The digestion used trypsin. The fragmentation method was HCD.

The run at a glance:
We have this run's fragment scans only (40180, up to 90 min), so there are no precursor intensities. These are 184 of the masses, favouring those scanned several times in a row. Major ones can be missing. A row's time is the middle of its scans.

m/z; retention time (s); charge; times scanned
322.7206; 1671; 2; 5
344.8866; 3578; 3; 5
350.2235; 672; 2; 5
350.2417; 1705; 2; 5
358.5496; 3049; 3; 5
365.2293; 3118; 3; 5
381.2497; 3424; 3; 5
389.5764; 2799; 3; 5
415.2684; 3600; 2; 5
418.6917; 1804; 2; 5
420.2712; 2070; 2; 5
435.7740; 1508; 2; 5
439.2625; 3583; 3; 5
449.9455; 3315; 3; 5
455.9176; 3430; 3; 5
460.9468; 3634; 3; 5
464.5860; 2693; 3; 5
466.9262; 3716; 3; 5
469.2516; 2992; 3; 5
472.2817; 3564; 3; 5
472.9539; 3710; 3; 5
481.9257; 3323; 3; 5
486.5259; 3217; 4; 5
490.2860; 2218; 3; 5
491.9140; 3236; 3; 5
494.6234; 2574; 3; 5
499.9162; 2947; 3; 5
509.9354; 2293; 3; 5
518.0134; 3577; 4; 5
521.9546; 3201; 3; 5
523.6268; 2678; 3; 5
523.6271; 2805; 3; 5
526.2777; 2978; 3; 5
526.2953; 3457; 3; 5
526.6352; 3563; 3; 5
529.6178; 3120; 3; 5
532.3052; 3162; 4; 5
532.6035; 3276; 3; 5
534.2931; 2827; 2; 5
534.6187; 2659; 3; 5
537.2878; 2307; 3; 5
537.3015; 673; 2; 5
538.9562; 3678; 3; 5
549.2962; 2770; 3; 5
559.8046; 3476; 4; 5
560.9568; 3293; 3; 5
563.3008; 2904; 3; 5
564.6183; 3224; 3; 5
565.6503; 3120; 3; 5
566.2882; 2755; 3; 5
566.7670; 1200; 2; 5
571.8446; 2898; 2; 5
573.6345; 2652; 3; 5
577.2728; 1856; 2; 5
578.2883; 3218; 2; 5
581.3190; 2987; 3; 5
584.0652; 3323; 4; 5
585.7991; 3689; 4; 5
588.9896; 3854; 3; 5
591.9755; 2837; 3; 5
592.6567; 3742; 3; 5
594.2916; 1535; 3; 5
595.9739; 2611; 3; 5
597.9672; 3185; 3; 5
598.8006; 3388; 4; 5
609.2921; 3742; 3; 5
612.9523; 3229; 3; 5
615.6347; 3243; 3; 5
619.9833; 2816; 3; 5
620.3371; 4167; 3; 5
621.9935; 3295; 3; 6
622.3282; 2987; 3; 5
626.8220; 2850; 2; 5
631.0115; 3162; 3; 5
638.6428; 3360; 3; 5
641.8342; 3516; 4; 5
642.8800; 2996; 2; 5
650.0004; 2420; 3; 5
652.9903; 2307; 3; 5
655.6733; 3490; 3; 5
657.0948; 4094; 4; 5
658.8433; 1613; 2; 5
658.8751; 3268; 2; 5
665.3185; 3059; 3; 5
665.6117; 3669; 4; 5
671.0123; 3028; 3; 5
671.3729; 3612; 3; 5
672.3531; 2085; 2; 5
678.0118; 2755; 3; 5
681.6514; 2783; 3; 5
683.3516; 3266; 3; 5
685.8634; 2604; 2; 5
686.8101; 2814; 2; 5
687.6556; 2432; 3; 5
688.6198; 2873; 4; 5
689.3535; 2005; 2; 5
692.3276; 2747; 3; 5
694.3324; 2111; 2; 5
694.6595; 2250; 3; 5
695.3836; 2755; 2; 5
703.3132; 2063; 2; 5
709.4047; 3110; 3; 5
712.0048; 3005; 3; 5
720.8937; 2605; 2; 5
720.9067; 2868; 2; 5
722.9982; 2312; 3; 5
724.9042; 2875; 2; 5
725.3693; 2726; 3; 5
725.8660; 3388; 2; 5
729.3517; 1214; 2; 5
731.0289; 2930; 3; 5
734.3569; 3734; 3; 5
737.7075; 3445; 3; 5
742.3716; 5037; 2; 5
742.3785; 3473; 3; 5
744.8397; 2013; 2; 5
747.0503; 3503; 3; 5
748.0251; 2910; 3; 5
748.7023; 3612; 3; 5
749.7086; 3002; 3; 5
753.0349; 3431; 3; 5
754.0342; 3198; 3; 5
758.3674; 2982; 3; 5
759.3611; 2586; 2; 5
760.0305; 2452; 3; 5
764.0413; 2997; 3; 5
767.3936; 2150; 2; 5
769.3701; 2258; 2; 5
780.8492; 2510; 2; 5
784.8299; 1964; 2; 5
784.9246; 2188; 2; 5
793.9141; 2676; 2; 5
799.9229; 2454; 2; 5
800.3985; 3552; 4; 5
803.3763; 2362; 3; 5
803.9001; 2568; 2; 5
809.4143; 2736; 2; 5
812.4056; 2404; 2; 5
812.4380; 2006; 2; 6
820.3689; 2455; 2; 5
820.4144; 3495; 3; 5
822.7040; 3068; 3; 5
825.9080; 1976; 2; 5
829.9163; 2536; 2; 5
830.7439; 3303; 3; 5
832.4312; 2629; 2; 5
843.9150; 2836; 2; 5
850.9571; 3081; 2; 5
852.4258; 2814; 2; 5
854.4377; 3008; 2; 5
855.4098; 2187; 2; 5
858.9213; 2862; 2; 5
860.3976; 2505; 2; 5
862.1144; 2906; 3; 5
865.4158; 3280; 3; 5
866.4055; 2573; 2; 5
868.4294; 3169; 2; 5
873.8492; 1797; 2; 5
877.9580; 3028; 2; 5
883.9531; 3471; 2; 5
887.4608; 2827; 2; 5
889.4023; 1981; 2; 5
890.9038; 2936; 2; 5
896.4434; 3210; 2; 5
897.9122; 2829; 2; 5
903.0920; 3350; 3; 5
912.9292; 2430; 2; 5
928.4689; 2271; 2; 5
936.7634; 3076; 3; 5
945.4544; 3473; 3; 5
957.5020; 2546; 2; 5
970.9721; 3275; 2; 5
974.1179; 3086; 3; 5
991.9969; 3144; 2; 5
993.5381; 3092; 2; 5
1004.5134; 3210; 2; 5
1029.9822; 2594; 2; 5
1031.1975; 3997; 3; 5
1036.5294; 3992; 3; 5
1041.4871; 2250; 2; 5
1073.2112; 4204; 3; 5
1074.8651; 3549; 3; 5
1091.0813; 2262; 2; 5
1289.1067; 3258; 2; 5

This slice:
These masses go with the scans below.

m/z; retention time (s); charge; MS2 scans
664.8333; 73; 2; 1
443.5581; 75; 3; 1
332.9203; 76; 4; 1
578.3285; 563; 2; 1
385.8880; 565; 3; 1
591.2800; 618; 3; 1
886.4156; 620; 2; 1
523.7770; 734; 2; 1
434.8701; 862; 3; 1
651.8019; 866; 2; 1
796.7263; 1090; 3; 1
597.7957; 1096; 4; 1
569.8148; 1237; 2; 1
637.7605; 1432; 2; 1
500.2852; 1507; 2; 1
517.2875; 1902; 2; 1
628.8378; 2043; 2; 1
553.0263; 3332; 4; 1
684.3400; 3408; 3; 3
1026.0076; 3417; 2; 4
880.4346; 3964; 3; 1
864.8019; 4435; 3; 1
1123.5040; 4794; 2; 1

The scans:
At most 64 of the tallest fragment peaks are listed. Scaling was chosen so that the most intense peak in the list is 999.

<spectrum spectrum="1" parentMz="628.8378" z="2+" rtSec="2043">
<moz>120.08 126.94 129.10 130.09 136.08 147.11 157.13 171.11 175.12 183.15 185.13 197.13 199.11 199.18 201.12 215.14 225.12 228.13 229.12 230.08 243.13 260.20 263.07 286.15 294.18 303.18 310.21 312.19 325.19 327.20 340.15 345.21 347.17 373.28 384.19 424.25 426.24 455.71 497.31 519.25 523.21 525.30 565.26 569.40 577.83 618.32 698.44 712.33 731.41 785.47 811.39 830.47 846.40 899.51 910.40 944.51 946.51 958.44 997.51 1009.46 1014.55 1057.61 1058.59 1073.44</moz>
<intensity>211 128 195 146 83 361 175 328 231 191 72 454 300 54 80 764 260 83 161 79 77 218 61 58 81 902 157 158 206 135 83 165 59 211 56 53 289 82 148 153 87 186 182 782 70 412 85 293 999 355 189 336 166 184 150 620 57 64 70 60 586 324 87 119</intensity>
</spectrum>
Peptide call: ELDNSEPVLIK
Probability: 0.99
Annotation: 147.11 (y1); 260.20 (y2); 373.28 (y3); 569.40 (y5); 698.44 (y6); 785.47 (y7); 899.51 (y8); 1014.55 (y9); 243.13 (b2); 129.10 (y1-H2O); 130.09 (y1-NH3); 997.51 (y9-NH3); 225.12 (b2-H2O); 340.15 (b3-H2O); 215.14 (a2); 310.21 (internal PVL)
Probably co-isolated: TPLNVIVTDQR, 2+, precursor 628.36. Ions: 175.12 (y1); 199.11 (b2); 303.18 (y2); 312.19 (b3); 426.24 (b4); 519.25 (y4); 525.30 (b5); 618.32 (y5); 731.41 (y6); 830.47 (y7); 944.51 (y8)

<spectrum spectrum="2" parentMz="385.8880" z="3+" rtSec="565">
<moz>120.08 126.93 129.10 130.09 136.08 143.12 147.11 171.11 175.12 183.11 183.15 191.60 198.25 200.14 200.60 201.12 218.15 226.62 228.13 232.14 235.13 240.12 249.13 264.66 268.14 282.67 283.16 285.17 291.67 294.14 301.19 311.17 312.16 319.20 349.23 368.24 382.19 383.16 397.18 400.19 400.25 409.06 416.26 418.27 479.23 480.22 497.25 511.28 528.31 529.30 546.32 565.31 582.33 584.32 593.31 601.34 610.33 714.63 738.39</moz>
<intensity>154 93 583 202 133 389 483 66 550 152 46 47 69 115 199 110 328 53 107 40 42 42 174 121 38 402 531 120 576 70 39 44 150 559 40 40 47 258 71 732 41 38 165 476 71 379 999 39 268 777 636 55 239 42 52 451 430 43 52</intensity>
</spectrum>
Peptide call: QRDPIQVTAK
Probability: 0.99
Annotation: 147.11 (y1); 218.15 (y2); 319.20 (y3); 418.27 (y4); 546.32 (y5); 285.17 (b2); 400.19 (b3); 200.60 (b3^2+); 497.25 (b4); 249.13 (b4^2+); 610.33 (b5); 738.39 (b6); 129.10 (y1-H2O); 130.09 (y1-NH3); 200.14 (y2-H2O); 201.12 (y2-NH3); 301.19 (y3-H2O); 400.25 (y4-H2O); 528.31 (y5-H2O); 529.30 (y5-NH3); 264.66 (y5-H2O^2+); 268.14 (b2-NH3); 382.19 (b3-H2O); 383.16 (b3-NH3); 191.60 (b3-H2O^2+); 479.23 (b4-H2O); 480.22 (b4-NH3); 240.12 (b4-H2O^2+); 593.31 (b5-NH3); 228.13 (internal QV)

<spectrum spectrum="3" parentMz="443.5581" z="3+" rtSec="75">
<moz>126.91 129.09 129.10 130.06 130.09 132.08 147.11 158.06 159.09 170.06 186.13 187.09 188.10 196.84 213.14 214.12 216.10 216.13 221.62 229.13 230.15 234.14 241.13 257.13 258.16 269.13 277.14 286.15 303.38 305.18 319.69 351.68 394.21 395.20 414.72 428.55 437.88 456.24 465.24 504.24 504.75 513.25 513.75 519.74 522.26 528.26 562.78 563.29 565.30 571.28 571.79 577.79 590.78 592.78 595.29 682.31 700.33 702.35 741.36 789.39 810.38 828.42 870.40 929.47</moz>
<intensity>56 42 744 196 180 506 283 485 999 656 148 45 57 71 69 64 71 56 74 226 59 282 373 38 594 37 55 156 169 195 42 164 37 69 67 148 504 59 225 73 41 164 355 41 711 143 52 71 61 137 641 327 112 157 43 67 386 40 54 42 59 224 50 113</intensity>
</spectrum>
Peptide call: WVNTKEEHASK
Probability: 0.99
Annotation: 147.11 (y1); 234.14 (y2); 305.18 (y3); 221.62 (y4^2+); 571.28 (y5); 700.33 (y6); 828.42 (y7); 414.72 (y7^2+); 929.47 (y8); 465.24 (y8^2+); 522.26 (y9^2+); 571.79 (y10^2+); 286.15 (b2); 129.10 (y1-H2O); 130.09 (y1-NH3); 216.13 (y2-H2O); 277.14 (y5-H2O^2+); 682.31 (y6-H2O); 456.24 (y8-H2O^2+); 513.25 (y9-H2O^2+); 513.75 (y9-NH3^2+); 562.78 (y10-H2O^2+); 563.29 (y10-NH3^2+); 741.36 (b6-NH3); 870.40 (b7-NH3); 504.24 (b8-NH3^2+); 258.16 (a2); 437.88 (prec-NH3^3+); 188.10 (internal NT-CO); 214.12 (internal VN); 216.10 (internal NT); 230.15 (internal TK); 159.09 (immonium W)

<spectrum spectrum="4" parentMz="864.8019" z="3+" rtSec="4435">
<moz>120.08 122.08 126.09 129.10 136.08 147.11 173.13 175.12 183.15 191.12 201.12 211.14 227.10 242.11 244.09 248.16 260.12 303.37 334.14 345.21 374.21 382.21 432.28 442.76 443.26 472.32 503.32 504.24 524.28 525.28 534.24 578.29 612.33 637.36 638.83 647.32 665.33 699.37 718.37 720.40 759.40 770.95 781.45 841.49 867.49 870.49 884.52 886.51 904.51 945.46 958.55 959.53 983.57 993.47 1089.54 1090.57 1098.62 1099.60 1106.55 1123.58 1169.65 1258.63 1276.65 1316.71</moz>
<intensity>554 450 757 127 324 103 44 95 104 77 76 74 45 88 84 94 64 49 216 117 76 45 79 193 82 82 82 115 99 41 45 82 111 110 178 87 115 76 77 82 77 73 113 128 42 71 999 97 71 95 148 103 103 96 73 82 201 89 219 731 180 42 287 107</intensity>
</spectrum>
Peptide call: FPGYLAPSSNLKFADVPNGIAAITK at M+1
Probability: 0.70
Not ruled out: FPGYLAPSSN(deam)LKFADVPNGIAAITK, 0.15
Deamidation and a 13C precursor both add about 1 Da.
Annotation (best match): 147.11 (y1); 248.16 (y2); 432.28 (y4); 503.32 (y5); 884.52 (y9); 442.76 (y9^2+); 983.57 (y10); 1098.62 (y11); 1169.65 (y12); 1316.71 (y13); 578.29 (b5); 129.10 (y1-H2O); 867.49 (y9-NH3); 1258.63 (b12-NH3); 334.14 (internal FAD); 382.21 (internal PNGI); 443.26 (internal SNLK); 524.28 (internal PNGIAA); 120.08 (immonium F); 136.08 (immonium Y)

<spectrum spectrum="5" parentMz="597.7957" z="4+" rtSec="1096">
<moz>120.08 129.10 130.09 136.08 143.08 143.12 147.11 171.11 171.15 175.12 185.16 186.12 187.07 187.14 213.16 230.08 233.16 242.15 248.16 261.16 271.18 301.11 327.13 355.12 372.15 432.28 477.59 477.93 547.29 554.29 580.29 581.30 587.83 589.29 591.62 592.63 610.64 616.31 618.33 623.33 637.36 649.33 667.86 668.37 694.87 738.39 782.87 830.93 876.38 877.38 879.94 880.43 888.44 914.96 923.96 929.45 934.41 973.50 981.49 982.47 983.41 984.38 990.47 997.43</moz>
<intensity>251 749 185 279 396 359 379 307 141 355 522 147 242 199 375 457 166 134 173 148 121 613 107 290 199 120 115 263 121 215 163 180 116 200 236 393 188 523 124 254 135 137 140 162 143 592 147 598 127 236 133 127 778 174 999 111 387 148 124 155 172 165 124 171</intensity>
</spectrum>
Peptide call: AANDAVAN(deam)GQSDVVKERDDAITK
Probability: 0.99
Annotation: 147.11 (y1); 248.16 (y2); 432.28 (y4); 587.83 (y10^2+); 637.36 (y11^2+); 694.87 (y12^2+); 738.39 (y13^2+); 830.93 (y15^2+); 554.29 (y15^3+); 888.44 (y16^2+); 592.63 (y16^3+); 923.96 (y17^2+); 616.31 (y17^3+); 973.50 (y18^2+); 649.33 (y18^3+); 143.08 (b2); 372.15 (b4); 129.10 (y1-H2O); 130.09 (y1-NH3); 914.96 (y17-H2O^2+); 355.12 (b4-NH3); 983.41 (b11-NH3); 143.12 (internal AV-CO); 171.11 (internal AV); 187.07 (internal DA); 230.08 (internal ND); 242.15 (internal AVA); 301.11 (internal AND)

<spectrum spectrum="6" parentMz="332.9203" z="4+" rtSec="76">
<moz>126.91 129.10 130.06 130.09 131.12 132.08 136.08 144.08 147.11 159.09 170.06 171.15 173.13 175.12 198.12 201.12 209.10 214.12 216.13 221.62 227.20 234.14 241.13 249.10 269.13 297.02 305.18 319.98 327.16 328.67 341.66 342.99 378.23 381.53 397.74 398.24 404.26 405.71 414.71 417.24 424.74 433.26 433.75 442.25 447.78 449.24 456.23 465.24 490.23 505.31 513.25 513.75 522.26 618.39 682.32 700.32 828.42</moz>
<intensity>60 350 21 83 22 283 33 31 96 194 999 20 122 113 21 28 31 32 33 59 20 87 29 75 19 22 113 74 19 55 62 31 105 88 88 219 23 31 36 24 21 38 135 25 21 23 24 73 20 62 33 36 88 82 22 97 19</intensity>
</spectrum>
The same neutral mass as scan 3, at another charge and at about the same time. Shared peaks include that scan's y2, y3, y4^2+, y6, y7, y7^2+, y8^2+ and y9^2+.
Peptide call: WVNTKEEHASK
Probability: 0.99
Annotation: 147.11 (y1); 234.14 (y2); 305.18 (y3); 442.25 (y4); 221.62 (y4^2+); 700.32 (y6); 828.42 (y7); 414.71 (y7^2+); 465.24 (y8^2+); 522.26 (y9^2+); 381.53 (y10^3+); 129.10 (y1-H2O); 130.09 (y1-NH3); 216.13 (y2-H2O); 682.32 (y6-H2O); 341.66 (y6-H2O^2+); 405.71 (y7-H2O^2+); 456.23 (y8-H2O^2+); 513.25 (y9-H2O^2+); 513.75 (y9-NH3^2+); 328.67 (prec-NH3^4+); 159.09 (immonium W)

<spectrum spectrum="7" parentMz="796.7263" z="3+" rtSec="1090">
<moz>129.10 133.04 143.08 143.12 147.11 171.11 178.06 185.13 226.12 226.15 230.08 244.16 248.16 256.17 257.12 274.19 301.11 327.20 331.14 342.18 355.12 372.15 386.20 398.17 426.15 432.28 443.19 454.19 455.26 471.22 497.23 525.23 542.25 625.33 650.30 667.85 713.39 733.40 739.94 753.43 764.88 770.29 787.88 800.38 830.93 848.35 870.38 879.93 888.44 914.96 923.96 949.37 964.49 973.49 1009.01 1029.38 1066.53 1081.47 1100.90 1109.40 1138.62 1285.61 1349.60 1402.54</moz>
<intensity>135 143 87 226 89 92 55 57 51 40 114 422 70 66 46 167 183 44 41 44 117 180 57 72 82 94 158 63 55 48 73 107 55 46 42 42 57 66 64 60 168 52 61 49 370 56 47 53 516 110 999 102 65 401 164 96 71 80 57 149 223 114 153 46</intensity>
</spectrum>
The same neutral mass as scan 5, in a different charge state and at about the same time. Recurring here: that scan's b4, y1, y2, y4, y15^2+, y16^2+, y17^2+ and y18^2+.
Peptide call: AANDAVAN(deam)GQSDVVKERDDAITK
Probability: 0.90
Annotation: 147.11 (y1); 248.16 (y2); 432.28 (y4); 830.93 (y15^2+); 888.44 (y16^2+); 923.96 (y17^2+); 973.49 (y18^2+); 1009.01 (y19^2+); 1066.53 (y20^2+); 143.08 (b2); 257.12 (b3); 372.15 (b4); 443.19 (b5); 542.25 (b6); 129.10 (y1-H2O); 879.93 (y16-NH3^2+); 914.96 (y17-H2O^2+); 964.49 (y18-H2O^2+); 355.12 (b4-NH3); 525.23 (b6-NH3); 143.12 (internal AV-CO); 171.11 (internal AV); 185.13 (internal AI); 230.08 (internal ND); 301.11 (internal AND)

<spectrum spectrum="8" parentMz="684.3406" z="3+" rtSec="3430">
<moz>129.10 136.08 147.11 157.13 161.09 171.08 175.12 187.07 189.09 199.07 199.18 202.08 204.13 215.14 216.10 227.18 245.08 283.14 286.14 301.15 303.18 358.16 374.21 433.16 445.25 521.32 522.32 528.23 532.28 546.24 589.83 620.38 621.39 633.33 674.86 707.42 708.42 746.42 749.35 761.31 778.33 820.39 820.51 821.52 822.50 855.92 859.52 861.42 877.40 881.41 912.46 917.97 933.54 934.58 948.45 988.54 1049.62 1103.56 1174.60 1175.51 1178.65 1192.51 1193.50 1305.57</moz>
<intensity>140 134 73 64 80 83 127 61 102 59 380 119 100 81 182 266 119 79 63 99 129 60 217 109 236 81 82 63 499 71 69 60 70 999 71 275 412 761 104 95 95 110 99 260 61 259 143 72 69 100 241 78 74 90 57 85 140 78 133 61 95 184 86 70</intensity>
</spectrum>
Peptide call: NSVGAEGYVADEIITSAAGAR
Probability: 0.99
Annotation: 175.12 (y1); 303.18 (y3); 374.21 (y4); 445.25 (y5); 532.28 (y6); 633.33 (y7); 746.42 (y8); 988.54 (y10); 1103.56 (y11); 1174.60 (y12); 202.08 (b2); 301.15 (b3); 778.33 (b8); 877.40 (b9); 948.45 (b10); 1192.51 (b12); 283.14 (b3-H2O); 761.31 (b8-NH3); 161.09 (internal TS-CO); 171.08 (internal TS-H2O); 187.07 (internal EG); 189.09 (internal TS); 199.18 (internal II-CO); 215.14 (internal IT); 227.18 (internal II); 245.08 (internal DE); 358.16 (internal DEI); 136.08 (immonium Y)

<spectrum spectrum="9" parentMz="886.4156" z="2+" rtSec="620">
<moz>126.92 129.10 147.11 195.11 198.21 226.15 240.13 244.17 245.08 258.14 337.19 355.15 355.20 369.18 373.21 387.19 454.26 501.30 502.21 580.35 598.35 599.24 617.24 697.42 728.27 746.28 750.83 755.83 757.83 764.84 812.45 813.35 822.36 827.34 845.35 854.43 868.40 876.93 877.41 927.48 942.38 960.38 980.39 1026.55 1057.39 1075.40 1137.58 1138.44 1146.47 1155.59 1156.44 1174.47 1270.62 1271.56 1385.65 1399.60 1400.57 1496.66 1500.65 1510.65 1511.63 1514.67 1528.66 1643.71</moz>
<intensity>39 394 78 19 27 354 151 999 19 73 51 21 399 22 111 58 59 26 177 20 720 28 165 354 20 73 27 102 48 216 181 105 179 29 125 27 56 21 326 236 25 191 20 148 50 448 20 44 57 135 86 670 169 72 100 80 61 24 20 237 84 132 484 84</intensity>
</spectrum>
Peptide call: KEEDDEVDDVPKEPK
Probability: 0.99
Annotation: 147.11 (y1); 244.17 (y2); 373.21 (y3); 501.30 (y4); 598.35 (y5); 697.42 (y6); 812.45 (y7); 927.48 (y8); 1026.55 (y9); 1155.59 (y10); 1270.62 (y11); 1385.65 (y12); 1514.67 (y13); 1643.71 (y14); 822.36 (y14^2+); 258.14 (b2); 387.19 (b3); 502.21 (b4); 617.24 (b5); 746.28 (b6); 845.35 (b7); 960.38 (b8); 1075.40 (b9); 1174.47 (b10); 1528.66 (b13); 764.84 (b13^2+); 813.35 (b14^2+); 129.10 (y1-H2O); 226.15 (y2-H2O); 355.20 (y3-H2O); 580.35 (y5-H2O); 1137.58 (y10-H2O); 1496.66 (y13-H2O); 240.13 (b2-H2O); 369.18 (b3-H2O); 599.24 (b5-H2O); 728.27 (b6-H2O); 827.34 (b7-H2O); 942.38 (b8-H2O); 1057.39 (b9-H2O); 1510.65 (b13-H2O); 1511.63 (b13-NH3); 755.83 (b13-H2O^2+); 1146.47 (a10); 877.41 (prec-H2O^2+); 245.08 (internal ED); 454.26 (internal VPKE)

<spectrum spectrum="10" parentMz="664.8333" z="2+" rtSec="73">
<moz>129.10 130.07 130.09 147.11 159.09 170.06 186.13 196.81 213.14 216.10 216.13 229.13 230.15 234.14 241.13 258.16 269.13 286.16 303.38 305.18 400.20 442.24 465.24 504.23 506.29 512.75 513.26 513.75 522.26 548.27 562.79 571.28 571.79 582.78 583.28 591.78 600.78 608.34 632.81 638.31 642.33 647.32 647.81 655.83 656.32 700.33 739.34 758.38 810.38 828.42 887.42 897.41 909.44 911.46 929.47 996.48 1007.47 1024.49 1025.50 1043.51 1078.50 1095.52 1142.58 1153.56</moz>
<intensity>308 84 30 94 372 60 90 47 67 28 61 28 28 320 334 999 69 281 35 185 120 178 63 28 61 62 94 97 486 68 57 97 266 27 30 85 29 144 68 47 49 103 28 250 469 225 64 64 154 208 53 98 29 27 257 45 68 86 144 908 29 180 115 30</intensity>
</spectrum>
The same neutral mass as scan 6, at another charge and at about the same time. Recurring here: that scan's y1, y2, y3, y4, y6, y7, y8^2+ and y9^2+.
Peptide call: WVNTKEEHASK
Probability: 0.99
Annotation: 147.11 (y1); 234.14 (y2); 305.18 (y3); 442.24 (y4); 571.28 (y5); 700.33 (y6); 828.42 (y7); 929.47 (y8); 465.24 (y8^2+); 1043.51 (y9); 522.26 (y9^2+); 1142.58 (y10); 571.79 (y10^2+); 286.16 (b2); 400.20 (b3); 758.38 (b6); 1024.49 (b8); 512.75 (b8^2+); 1095.52 (b9); 548.27 (b9^2+); 591.78 (b10^2+); 129.10 (y1-H2O); 130.09 (y1-NH3); 216.13 (y2-H2O); 911.46 (y8-H2O); 1025.50 (y9-H2O); 513.26 (y9-H2O^2+); 513.75 (y9-NH3^2+); 562.79 (y10-H2O^2+); 1007.47 (b8-NH3); 504.23 (b8-NH3^2+); 1078.50 (b9-NH3); 582.78 (b10-H2O^2+); 258.16 (a2); 655.83 (prec-H2O^2+); 656.32 (prec-NH3^2+); 216.10 (internal NT); 230.15 (internal TK); 159.09 (immonium W); 583.28 (b10-H2O^2+ isotope)

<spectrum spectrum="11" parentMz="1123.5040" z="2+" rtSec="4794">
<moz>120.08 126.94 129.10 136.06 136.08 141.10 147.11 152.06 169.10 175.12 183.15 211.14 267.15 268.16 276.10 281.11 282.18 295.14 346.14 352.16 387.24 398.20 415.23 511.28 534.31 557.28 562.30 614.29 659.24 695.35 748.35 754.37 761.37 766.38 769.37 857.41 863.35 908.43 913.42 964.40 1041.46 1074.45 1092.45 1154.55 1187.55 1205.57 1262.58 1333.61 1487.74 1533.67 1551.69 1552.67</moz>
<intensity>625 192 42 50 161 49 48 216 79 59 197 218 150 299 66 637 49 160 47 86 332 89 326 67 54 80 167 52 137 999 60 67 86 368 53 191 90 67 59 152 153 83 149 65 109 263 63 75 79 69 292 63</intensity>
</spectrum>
Peptide call: GGGSSSFDPATQIGAM(ox)APLGFFD
Probability: 0.90
Annotation: 281.11 (y2); 695.35 (y6); 766.38 (y7); 913.42 (y8); 1041.46 (y10); 1154.55 (y11); 346.14 (b5); 863.35 (b10); 964.40 (b11); 1092.45 (b12); 1262.58 (b14); 1333.61 (b15); 1551.69 (b17); 748.35 (y7-H2O); 1074.45 (b12-H2O); 1187.55 (b13-H2O); 1533.67 (b17-H2O); 141.10 (internal PA-CO); 169.10 (internal PA); 183.15 (internal PL-CO); 211.14 (internal PL); 267.15 (internal FF-CO); 268.16 (internal PLG); 276.10 (internal GAM(ox)); 282.18 (internal APL); 295.14 (internal FF); 352.16 (internal GFF); 398.20 (internal PATQ); 415.23 (internal PLGF); 562.30 (internal PLGFF); 120.08 (immonium F)

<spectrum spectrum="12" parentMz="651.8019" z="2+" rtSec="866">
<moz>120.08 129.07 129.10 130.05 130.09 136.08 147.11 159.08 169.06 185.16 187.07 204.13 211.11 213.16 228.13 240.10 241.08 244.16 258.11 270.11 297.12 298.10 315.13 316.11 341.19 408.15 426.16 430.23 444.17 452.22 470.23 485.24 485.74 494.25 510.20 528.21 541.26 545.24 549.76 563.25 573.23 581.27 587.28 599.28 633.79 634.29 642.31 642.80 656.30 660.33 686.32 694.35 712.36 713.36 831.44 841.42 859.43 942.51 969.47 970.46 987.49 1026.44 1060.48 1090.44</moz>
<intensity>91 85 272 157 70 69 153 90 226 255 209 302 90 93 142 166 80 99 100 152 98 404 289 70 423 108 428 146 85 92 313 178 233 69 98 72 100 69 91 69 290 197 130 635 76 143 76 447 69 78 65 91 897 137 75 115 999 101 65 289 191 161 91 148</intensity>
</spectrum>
Peptide call: EGEQFLEEHGK
Probability: 0.99
Annotation: 147.11 (y1); 204.13 (y2); 341.19 (y3); 470.23 (y4); 599.28 (y5); 712.36 (y6); 859.43 (y7); 987.49 (y8); 494.25 (y8^2+); 587.28 (y10^2+); 187.07 (b2); 316.11 (b3); 444.17 (b4); 129.10 (y1-H2O); 130.09 (y1-NH3); 452.22 (y4-H2O); 581.27 (y5-H2O); 694.35 (y6-H2O); 841.42 (y7-H2O); 969.47 (y8-H2O); 970.46 (y8-NH3); 485.24 (y8-H2O^2+); 485.74 (y8-NH3^2+); 549.76 (y9-H2O^2+); 169.06 (b2-H2O); 298.10 (b3-H2O); 426.16 (b4-H2O); 573.23 (b5-H2O); 686.32 (b6-H2O); 159.08 (a2); 642.80 (prec-H2O^2+); 240.10 (internal EQ-H2O); 258.11 (internal EQ); 297.12 (internal GEQ-H2O); 315.13 (internal GEQ); 120.08 (immonium F)

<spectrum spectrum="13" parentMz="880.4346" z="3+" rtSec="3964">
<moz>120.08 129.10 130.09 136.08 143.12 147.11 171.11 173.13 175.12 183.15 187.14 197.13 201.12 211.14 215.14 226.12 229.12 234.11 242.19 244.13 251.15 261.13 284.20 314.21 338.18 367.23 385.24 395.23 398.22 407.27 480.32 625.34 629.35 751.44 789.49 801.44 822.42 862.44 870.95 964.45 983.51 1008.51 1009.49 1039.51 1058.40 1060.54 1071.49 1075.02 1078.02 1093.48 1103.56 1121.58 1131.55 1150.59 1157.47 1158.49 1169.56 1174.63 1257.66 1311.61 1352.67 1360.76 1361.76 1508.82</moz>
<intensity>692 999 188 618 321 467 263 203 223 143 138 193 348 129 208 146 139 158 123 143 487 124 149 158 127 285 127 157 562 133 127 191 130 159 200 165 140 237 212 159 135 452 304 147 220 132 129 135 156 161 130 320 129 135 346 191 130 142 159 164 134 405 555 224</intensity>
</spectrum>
Peptide call: unassigned

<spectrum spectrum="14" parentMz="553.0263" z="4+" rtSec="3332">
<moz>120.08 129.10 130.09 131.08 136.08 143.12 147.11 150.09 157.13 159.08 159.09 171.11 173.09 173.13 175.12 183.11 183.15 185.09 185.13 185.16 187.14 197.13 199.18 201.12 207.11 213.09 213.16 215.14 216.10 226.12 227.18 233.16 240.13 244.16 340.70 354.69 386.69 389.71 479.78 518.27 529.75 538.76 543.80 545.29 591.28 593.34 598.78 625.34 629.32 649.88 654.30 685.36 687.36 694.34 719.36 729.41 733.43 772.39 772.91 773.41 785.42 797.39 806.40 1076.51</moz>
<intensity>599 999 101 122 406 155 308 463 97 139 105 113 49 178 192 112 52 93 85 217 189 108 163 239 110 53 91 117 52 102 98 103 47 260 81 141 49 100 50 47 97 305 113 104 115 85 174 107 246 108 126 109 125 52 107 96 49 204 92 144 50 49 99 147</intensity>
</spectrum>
Peptide call: IIHNFM(ox)IQGGDFTKGDGTGGK
Probability: 0.90
Annotation: 147.11 (y1); 131.08 (y3^2+); 591.28 (y7); 719.36 (y8); 598.78 (y13^2+); 227.18 (b2); 625.34 (b5); 772.39 (b6); 386.69 (b6^2+); 129.10 (y1-H2O); 130.09 (y1-NH3); 173.09 (y4-NH3^2+); 654.30 (y14-NH3^2+); 199.18 (a2); 216.10 (internal GTG); 120.08 (immonium F)

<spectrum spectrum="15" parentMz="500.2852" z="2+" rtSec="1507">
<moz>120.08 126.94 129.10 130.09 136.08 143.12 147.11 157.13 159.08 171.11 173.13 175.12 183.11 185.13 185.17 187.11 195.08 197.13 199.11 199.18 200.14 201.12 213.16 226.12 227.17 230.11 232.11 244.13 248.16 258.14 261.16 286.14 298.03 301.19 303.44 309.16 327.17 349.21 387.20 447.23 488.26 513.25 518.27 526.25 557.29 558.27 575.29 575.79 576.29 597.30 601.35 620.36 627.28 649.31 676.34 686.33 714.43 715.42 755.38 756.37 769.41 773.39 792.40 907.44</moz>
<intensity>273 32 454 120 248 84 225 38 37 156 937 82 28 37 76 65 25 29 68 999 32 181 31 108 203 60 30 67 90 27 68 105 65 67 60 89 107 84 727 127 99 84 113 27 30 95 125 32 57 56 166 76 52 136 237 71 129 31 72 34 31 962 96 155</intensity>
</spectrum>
Peptide call: IIPTQWNK
Probability: 0.98
Annotation: 147.11 (y1); 261.16 (y2); 447.23 (y3); 575.29 (y4); 676.34 (y5); 773.39 (y6); 387.20 (y6^2+); 227.17 (b2); 129.10 (y1-H2O); 130.09 (y1-NH3); 244.13 (y2-NH3); 558.27 (y4-NH3); 755.38 (y6-H2O); 756.37 (y6-NH3); 199.18 (a2); 171.11 (internal PT-CO); 199.11 (internal PT); 230.11 (internal TQ); 309.16 (internal PTQ-H2O); 327.17 (internal PTQ); 513.25 (internal PTQW); 627.28 (internal PTQWN)

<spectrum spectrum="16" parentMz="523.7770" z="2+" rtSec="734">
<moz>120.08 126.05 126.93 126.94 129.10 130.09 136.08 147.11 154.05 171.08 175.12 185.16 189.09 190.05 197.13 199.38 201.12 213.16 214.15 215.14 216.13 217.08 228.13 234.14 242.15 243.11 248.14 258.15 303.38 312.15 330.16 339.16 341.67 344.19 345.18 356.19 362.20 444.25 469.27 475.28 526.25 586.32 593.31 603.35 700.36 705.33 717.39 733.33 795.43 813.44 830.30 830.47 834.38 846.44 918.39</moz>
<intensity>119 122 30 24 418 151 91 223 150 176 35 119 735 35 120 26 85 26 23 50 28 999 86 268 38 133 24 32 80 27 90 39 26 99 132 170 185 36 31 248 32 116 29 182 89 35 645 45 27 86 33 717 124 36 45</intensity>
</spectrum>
Peptide call: SELNQLQSK
Probability: 0.99
Annotation: 147.11 (y1); 234.14 (y2); 362.20 (y3); 475.28 (y4); 603.35 (y5); 717.39 (y6); 830.47 (y7); 217.08 (b2); 330.16 (b3); 129.10 (y1-H2O); 130.09 (y1-NH3); 216.13 (y2-H2O); 344.19 (y3-H2O); 345.18 (y3-NH3); 586.32 (y5-NH3); 700.36 (y6-NH3); 312.15 (b3-H2O); 189.09 (a2); 214.15 (internal QL-CO); 228.13 (internal LN); 242.15 (internal QL); 243.11 (internal NQ); 356.19 (internal LNQ)

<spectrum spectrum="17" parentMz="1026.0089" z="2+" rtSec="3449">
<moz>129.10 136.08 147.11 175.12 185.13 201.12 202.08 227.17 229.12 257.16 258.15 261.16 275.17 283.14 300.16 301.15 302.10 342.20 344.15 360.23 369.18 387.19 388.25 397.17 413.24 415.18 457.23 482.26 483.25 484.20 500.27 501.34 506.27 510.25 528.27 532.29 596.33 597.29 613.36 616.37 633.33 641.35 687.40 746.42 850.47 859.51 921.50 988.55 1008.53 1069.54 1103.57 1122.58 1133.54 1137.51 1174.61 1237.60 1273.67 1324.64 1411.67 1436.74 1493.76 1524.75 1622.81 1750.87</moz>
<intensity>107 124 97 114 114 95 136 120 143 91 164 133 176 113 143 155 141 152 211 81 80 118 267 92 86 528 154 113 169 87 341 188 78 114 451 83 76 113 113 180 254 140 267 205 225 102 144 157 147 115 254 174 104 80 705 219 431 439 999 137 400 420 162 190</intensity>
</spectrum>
The same neutral mass as scan 8, in a different charge state and at about the same time. The peaks in common include scan 8's b3, y1, y6, y7, y8, y10, y11 and y12.
Peptide call: NSVGAEGYVADEIITSAAGAR
Probability: 0.99
Annotation: 175.12 (y1); 532.29 (y6); 633.33 (y7); 746.42 (y8); 988.55 (y10); 1103.57 (y11); 1174.61 (y12); 1273.67 (y13); 1436.74 (y14); 1493.76 (y15); 1622.81 (y16); 1750.87 (y18); 202.08 (b2); 301.15 (b3); 283.14 (b3-H2O); 136.08 (immonium Y)
Probably co-isolated: LADDLLSSDNSAYADIIQK, 2+, precursor 1026.51. Ions: 147.11 (y1); 185.13 (b2); 275.17 (y2); 300.16 (b3); 388.25 (y3); 415.18 (b4); 501.34 (y4); 528.27 (b5); 616.37 (y5); 641.35 (b6); 687.40 (y6); 850.47 (y7); 921.50 (y8); 1122.58 (y10); 1237.60 (y11); 1324.64 (y12); 1411.67 (y13); 1524.75 (y14)

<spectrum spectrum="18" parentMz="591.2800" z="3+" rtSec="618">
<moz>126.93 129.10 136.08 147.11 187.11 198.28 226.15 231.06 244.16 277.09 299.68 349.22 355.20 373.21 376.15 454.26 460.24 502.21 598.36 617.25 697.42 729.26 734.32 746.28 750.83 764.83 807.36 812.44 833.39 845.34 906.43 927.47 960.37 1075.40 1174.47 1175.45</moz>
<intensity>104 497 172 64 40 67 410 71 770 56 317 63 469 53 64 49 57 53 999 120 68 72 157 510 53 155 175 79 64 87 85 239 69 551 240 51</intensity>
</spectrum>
Same neutral mass as scan 9, at another charge and at about the same time. Recurring here: scan 9's b13^2+, y1, y2, y3, y5, y6, y7 and y8.
Peptide call: KEEDDEVDDVPKEPK
Probability: 0.99
Annotation: 147.11 (y1); 244.16 (y2); 373.21 (y3); 187.11 (y3^2+); 598.36 (y5); 299.68 (y5^2+); 697.42 (y6); 349.22 (y6^2+); 812.44 (y7); 927.47 (y8); 502.21 (b4); 617.25 (b5); 746.28 (b6); 845.34 (b7); 960.37 (b8); 1075.40 (b9); 1174.47 (b10); 764.83 (b13^2+); 129.10 (y1-H2O); 226.15 (y2-H2O); 355.20 (y3-H2O); 729.26 (b6-NH3); 231.06 (internal DD); 454.26 (internal VPKE)

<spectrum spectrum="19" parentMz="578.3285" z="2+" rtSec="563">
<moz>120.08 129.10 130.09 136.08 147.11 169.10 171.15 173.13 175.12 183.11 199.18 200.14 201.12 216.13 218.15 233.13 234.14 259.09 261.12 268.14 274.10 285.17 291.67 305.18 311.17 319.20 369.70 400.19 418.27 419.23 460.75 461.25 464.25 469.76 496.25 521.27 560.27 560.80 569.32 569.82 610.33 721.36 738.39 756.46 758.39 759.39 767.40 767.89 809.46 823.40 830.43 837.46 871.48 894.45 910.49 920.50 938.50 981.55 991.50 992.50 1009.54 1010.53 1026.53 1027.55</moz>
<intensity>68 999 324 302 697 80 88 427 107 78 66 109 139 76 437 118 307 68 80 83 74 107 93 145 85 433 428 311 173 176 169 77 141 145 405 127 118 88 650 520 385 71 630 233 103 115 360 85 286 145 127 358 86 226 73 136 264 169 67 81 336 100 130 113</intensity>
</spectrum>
The same neutral mass as scan 2, in a different charge state and at about the same time. Recurring here: scan 2's b2, b3, b5, b6, y1, y2, y3 and y4.
Peptide call: QRDPIQVTAK
Probability: 0.99
Annotation: 147.11 (y1); 218.15 (y2); 319.20 (y3); 418.27 (y4); 756.46 (y7); 871.48 (y8); 285.17 (b2); 400.19 (b3); 610.33 (b5); 738.39 (b6); 369.70 (b6^2+); 837.46 (b7); 419.23 (b7^2+); 938.50 (b8); 469.76 (b8^2+); 1009.54 (b9); 129.10 (y1-H2O); 130.09 (y1-NH3); 200.14 (y2-H2O); 201.12 (y2-NH3); 268.14 (b2-NH3); 721.36 (b6-NH3); 920.50 (b8-H2O); 460.75 (b8-H2O^2+); 461.25 (b8-NH3^2+); 809.46 (a7); 981.55 (a9); 569.32 (prec-H2O^2+); 569.82 (prec-NH3^2+)

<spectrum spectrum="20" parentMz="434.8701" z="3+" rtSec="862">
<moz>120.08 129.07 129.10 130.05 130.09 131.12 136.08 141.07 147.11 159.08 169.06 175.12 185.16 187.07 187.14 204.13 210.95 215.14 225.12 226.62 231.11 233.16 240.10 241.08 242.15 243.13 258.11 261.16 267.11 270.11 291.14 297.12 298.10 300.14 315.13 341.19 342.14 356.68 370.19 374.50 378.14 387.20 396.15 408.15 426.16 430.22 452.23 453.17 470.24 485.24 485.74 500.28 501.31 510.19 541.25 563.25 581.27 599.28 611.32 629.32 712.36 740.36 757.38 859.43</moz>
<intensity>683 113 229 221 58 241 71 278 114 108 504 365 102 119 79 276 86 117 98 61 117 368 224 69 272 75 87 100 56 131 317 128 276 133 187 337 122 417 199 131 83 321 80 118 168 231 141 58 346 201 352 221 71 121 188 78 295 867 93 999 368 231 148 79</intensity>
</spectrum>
The same neutral mass as scan 12, at another charge and at about the same time. Recurring here: scan 12's b2, y1, y2, y3, y4, y5, y6 and y7.
Peptide call: EGEQFLEEHGK
Probability: 0.99
Annotation: 147.11 (y1); 204.13 (y2); 341.19 (y3); 470.24 (y4); 599.28 (y5); 300.14 (y5^2+); 712.36 (y6); 356.68 (y6^2+); 859.43 (y7); 430.22 (y7^2+); 187.07 (b2); 129.10 (y1-H2O); 130.09 (y1-NH3); 452.23 (y4-H2O); 226.62 (y4-H2O^2+); 581.27 (y5-H2O); 291.14 (y5-H2O^2+); 485.24 (y8-H2O^2+); 485.74 (y8-NH3^2+); 169.06 (b2-H2O); 298.10 (b3-H2O); 426.16 (b4-H2O); 159.08 (a2); 215.14 (internal LE-CO); 225.12 (internal LE-H2O); 233.16 (internal FL-CO); 240.10 (internal EQ-H2O); 243.13 (internal LE); 258.11 (internal EQ); 261.16 (internal FL); 267.11 (internal EH); 297.12 (internal GEQ-H2O); 315.13 (internal GEQ); 378.14 (internal EEH-H2O); 396.15 (internal EEH); 453.17 (internal EEHG); 120.08 (immonium F)

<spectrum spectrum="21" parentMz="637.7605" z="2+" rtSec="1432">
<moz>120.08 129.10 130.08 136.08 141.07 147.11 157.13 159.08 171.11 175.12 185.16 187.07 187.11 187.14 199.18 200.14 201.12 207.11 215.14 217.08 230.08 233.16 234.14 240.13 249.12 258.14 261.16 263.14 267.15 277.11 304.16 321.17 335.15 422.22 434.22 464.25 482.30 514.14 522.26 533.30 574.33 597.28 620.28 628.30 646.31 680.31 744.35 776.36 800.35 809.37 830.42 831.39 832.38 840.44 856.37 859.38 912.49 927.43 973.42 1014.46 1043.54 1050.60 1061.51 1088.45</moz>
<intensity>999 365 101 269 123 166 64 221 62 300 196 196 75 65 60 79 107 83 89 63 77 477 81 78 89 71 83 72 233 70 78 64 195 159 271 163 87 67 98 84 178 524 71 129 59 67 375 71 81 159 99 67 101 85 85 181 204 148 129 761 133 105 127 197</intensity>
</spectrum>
Peptide call: GEDNDFYVC(cam)R
Probability: 0.99
Annotation: 175.12 (y1); 335.15 (y2); 434.22 (y3); 597.28 (y4); 744.35 (y5); 859.38 (y6); 973.42 (y7); 1088.45 (y8); 187.07 (b2); 514.14 (b5-NH3); 159.08 (a2); 120.08 (immonium F); 136.08 (immonium Y)

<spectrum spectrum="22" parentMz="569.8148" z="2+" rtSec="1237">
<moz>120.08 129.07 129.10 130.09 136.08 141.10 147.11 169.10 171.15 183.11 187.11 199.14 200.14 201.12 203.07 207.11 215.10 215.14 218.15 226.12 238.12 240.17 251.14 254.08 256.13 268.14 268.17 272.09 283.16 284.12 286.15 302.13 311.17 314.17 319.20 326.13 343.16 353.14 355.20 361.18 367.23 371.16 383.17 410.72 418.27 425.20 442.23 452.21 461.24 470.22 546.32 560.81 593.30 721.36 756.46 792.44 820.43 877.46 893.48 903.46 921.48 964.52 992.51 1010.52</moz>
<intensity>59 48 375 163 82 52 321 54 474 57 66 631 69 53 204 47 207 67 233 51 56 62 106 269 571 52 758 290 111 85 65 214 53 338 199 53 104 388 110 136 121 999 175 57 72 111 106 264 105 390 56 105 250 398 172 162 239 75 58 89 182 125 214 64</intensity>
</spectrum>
Relative to scan 2, this peptide measures about 17.03 Da lighter. The peaks in common include that scan's y1, y2, y3, y4 and y5. Shifted by that mass: scan 2's b2 to 268.14, b3 to 383.17, b5 to 593.30, b6 to 721.36.
Peptide call: (pyro)-QRDPIQVTAK
Probability: 0.99
Annotation: 147.11 (y1); 218.15 (y2); 319.20 (y3); 418.27 (y4); 546.32 (y5); 756.46 (y7); 268.14 (b2); 383.17 (b3); 593.30 (b5); 721.36 (b6); 361.18 (b6^2+); 820.43 (b7); 410.72 (b7^2+); 921.48 (b8); 461.24 (b8^2+); 992.51 (b9); 129.10 (y1-H2O); 130.09 (y1-NH3); 200.14 (y2-H2O); 201.12 (y2-NH3); 903.46 (b8-H2O); 792.44 (a7); 893.48 (a8); 964.52 (a9); 560.81 (prec-H2O^2+)

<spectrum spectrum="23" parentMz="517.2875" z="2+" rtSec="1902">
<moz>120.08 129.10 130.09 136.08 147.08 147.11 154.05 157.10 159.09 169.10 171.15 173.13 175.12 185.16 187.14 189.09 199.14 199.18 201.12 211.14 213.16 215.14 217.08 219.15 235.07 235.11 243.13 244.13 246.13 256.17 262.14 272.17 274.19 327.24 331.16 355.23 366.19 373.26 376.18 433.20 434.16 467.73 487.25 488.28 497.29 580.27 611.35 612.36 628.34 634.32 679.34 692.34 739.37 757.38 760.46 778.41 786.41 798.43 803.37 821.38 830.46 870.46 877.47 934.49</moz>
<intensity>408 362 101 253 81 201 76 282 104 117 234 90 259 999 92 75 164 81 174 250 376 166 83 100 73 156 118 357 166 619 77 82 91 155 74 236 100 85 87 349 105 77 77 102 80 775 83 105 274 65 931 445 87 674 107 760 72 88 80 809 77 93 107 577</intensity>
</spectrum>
Peptide call: VGVVVFGNDK
Probability: 0.99
Annotation: 147.11 (y1); 262.14 (y2); 376.18 (y3); 433.20 (y4); 580.27 (y5); 679.34 (y6); 778.41 (y7); 877.47 (y8); 934.49 (y9); 157.10 (b2); 256.17 (b3); 355.23 (b4); 130.09 (y1-NH3); 244.13 (y2-H2O); 129.10 (a2); 327.24 (a4); 171.15 (internal VV-CO); 199.14 (internal VV); 120.08 (immonium F)

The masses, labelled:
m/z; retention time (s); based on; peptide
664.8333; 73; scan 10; WVNTKEEHASK
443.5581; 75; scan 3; WVNTKEEHASK
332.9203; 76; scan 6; WVNTKEEHASK
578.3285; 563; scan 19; QRDPIQVTAK
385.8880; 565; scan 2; QRDPIQVTAK
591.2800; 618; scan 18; KEEDDEVDDVPKEPK
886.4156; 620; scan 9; KEEDDEVDDVPKEPK
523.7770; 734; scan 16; SELNQLQSK
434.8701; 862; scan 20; EGEQFLEEHGK
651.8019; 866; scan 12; EGEQFLEEHGK
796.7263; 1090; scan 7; AANDAVAN(deam)GQSDVVKERDDAITK
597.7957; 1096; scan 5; AANDAVAN(deam)GQSDVVKERDDAITK
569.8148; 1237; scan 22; (pyro)-QRDPIQVTAK
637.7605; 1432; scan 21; GEDNDFYVC(cam)R
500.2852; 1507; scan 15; IIPTQWNK
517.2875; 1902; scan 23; VGVVVFGNDK
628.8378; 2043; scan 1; ELDNSEPVLIK
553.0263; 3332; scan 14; IIHNFM(ox)IQGGDFTKGDGTGGK
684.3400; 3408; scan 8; NSVGAEGYVADEIITSAAGAR
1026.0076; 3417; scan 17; NSVGAEGYVADEIITSAAGAR
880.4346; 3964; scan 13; unlabelled
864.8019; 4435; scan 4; FPGYLAPSSNLKFADVPNGIAAITK at M+1 (uncertain)
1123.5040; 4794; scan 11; GGGSSSFDPATQIGAM(ox)APLGFFD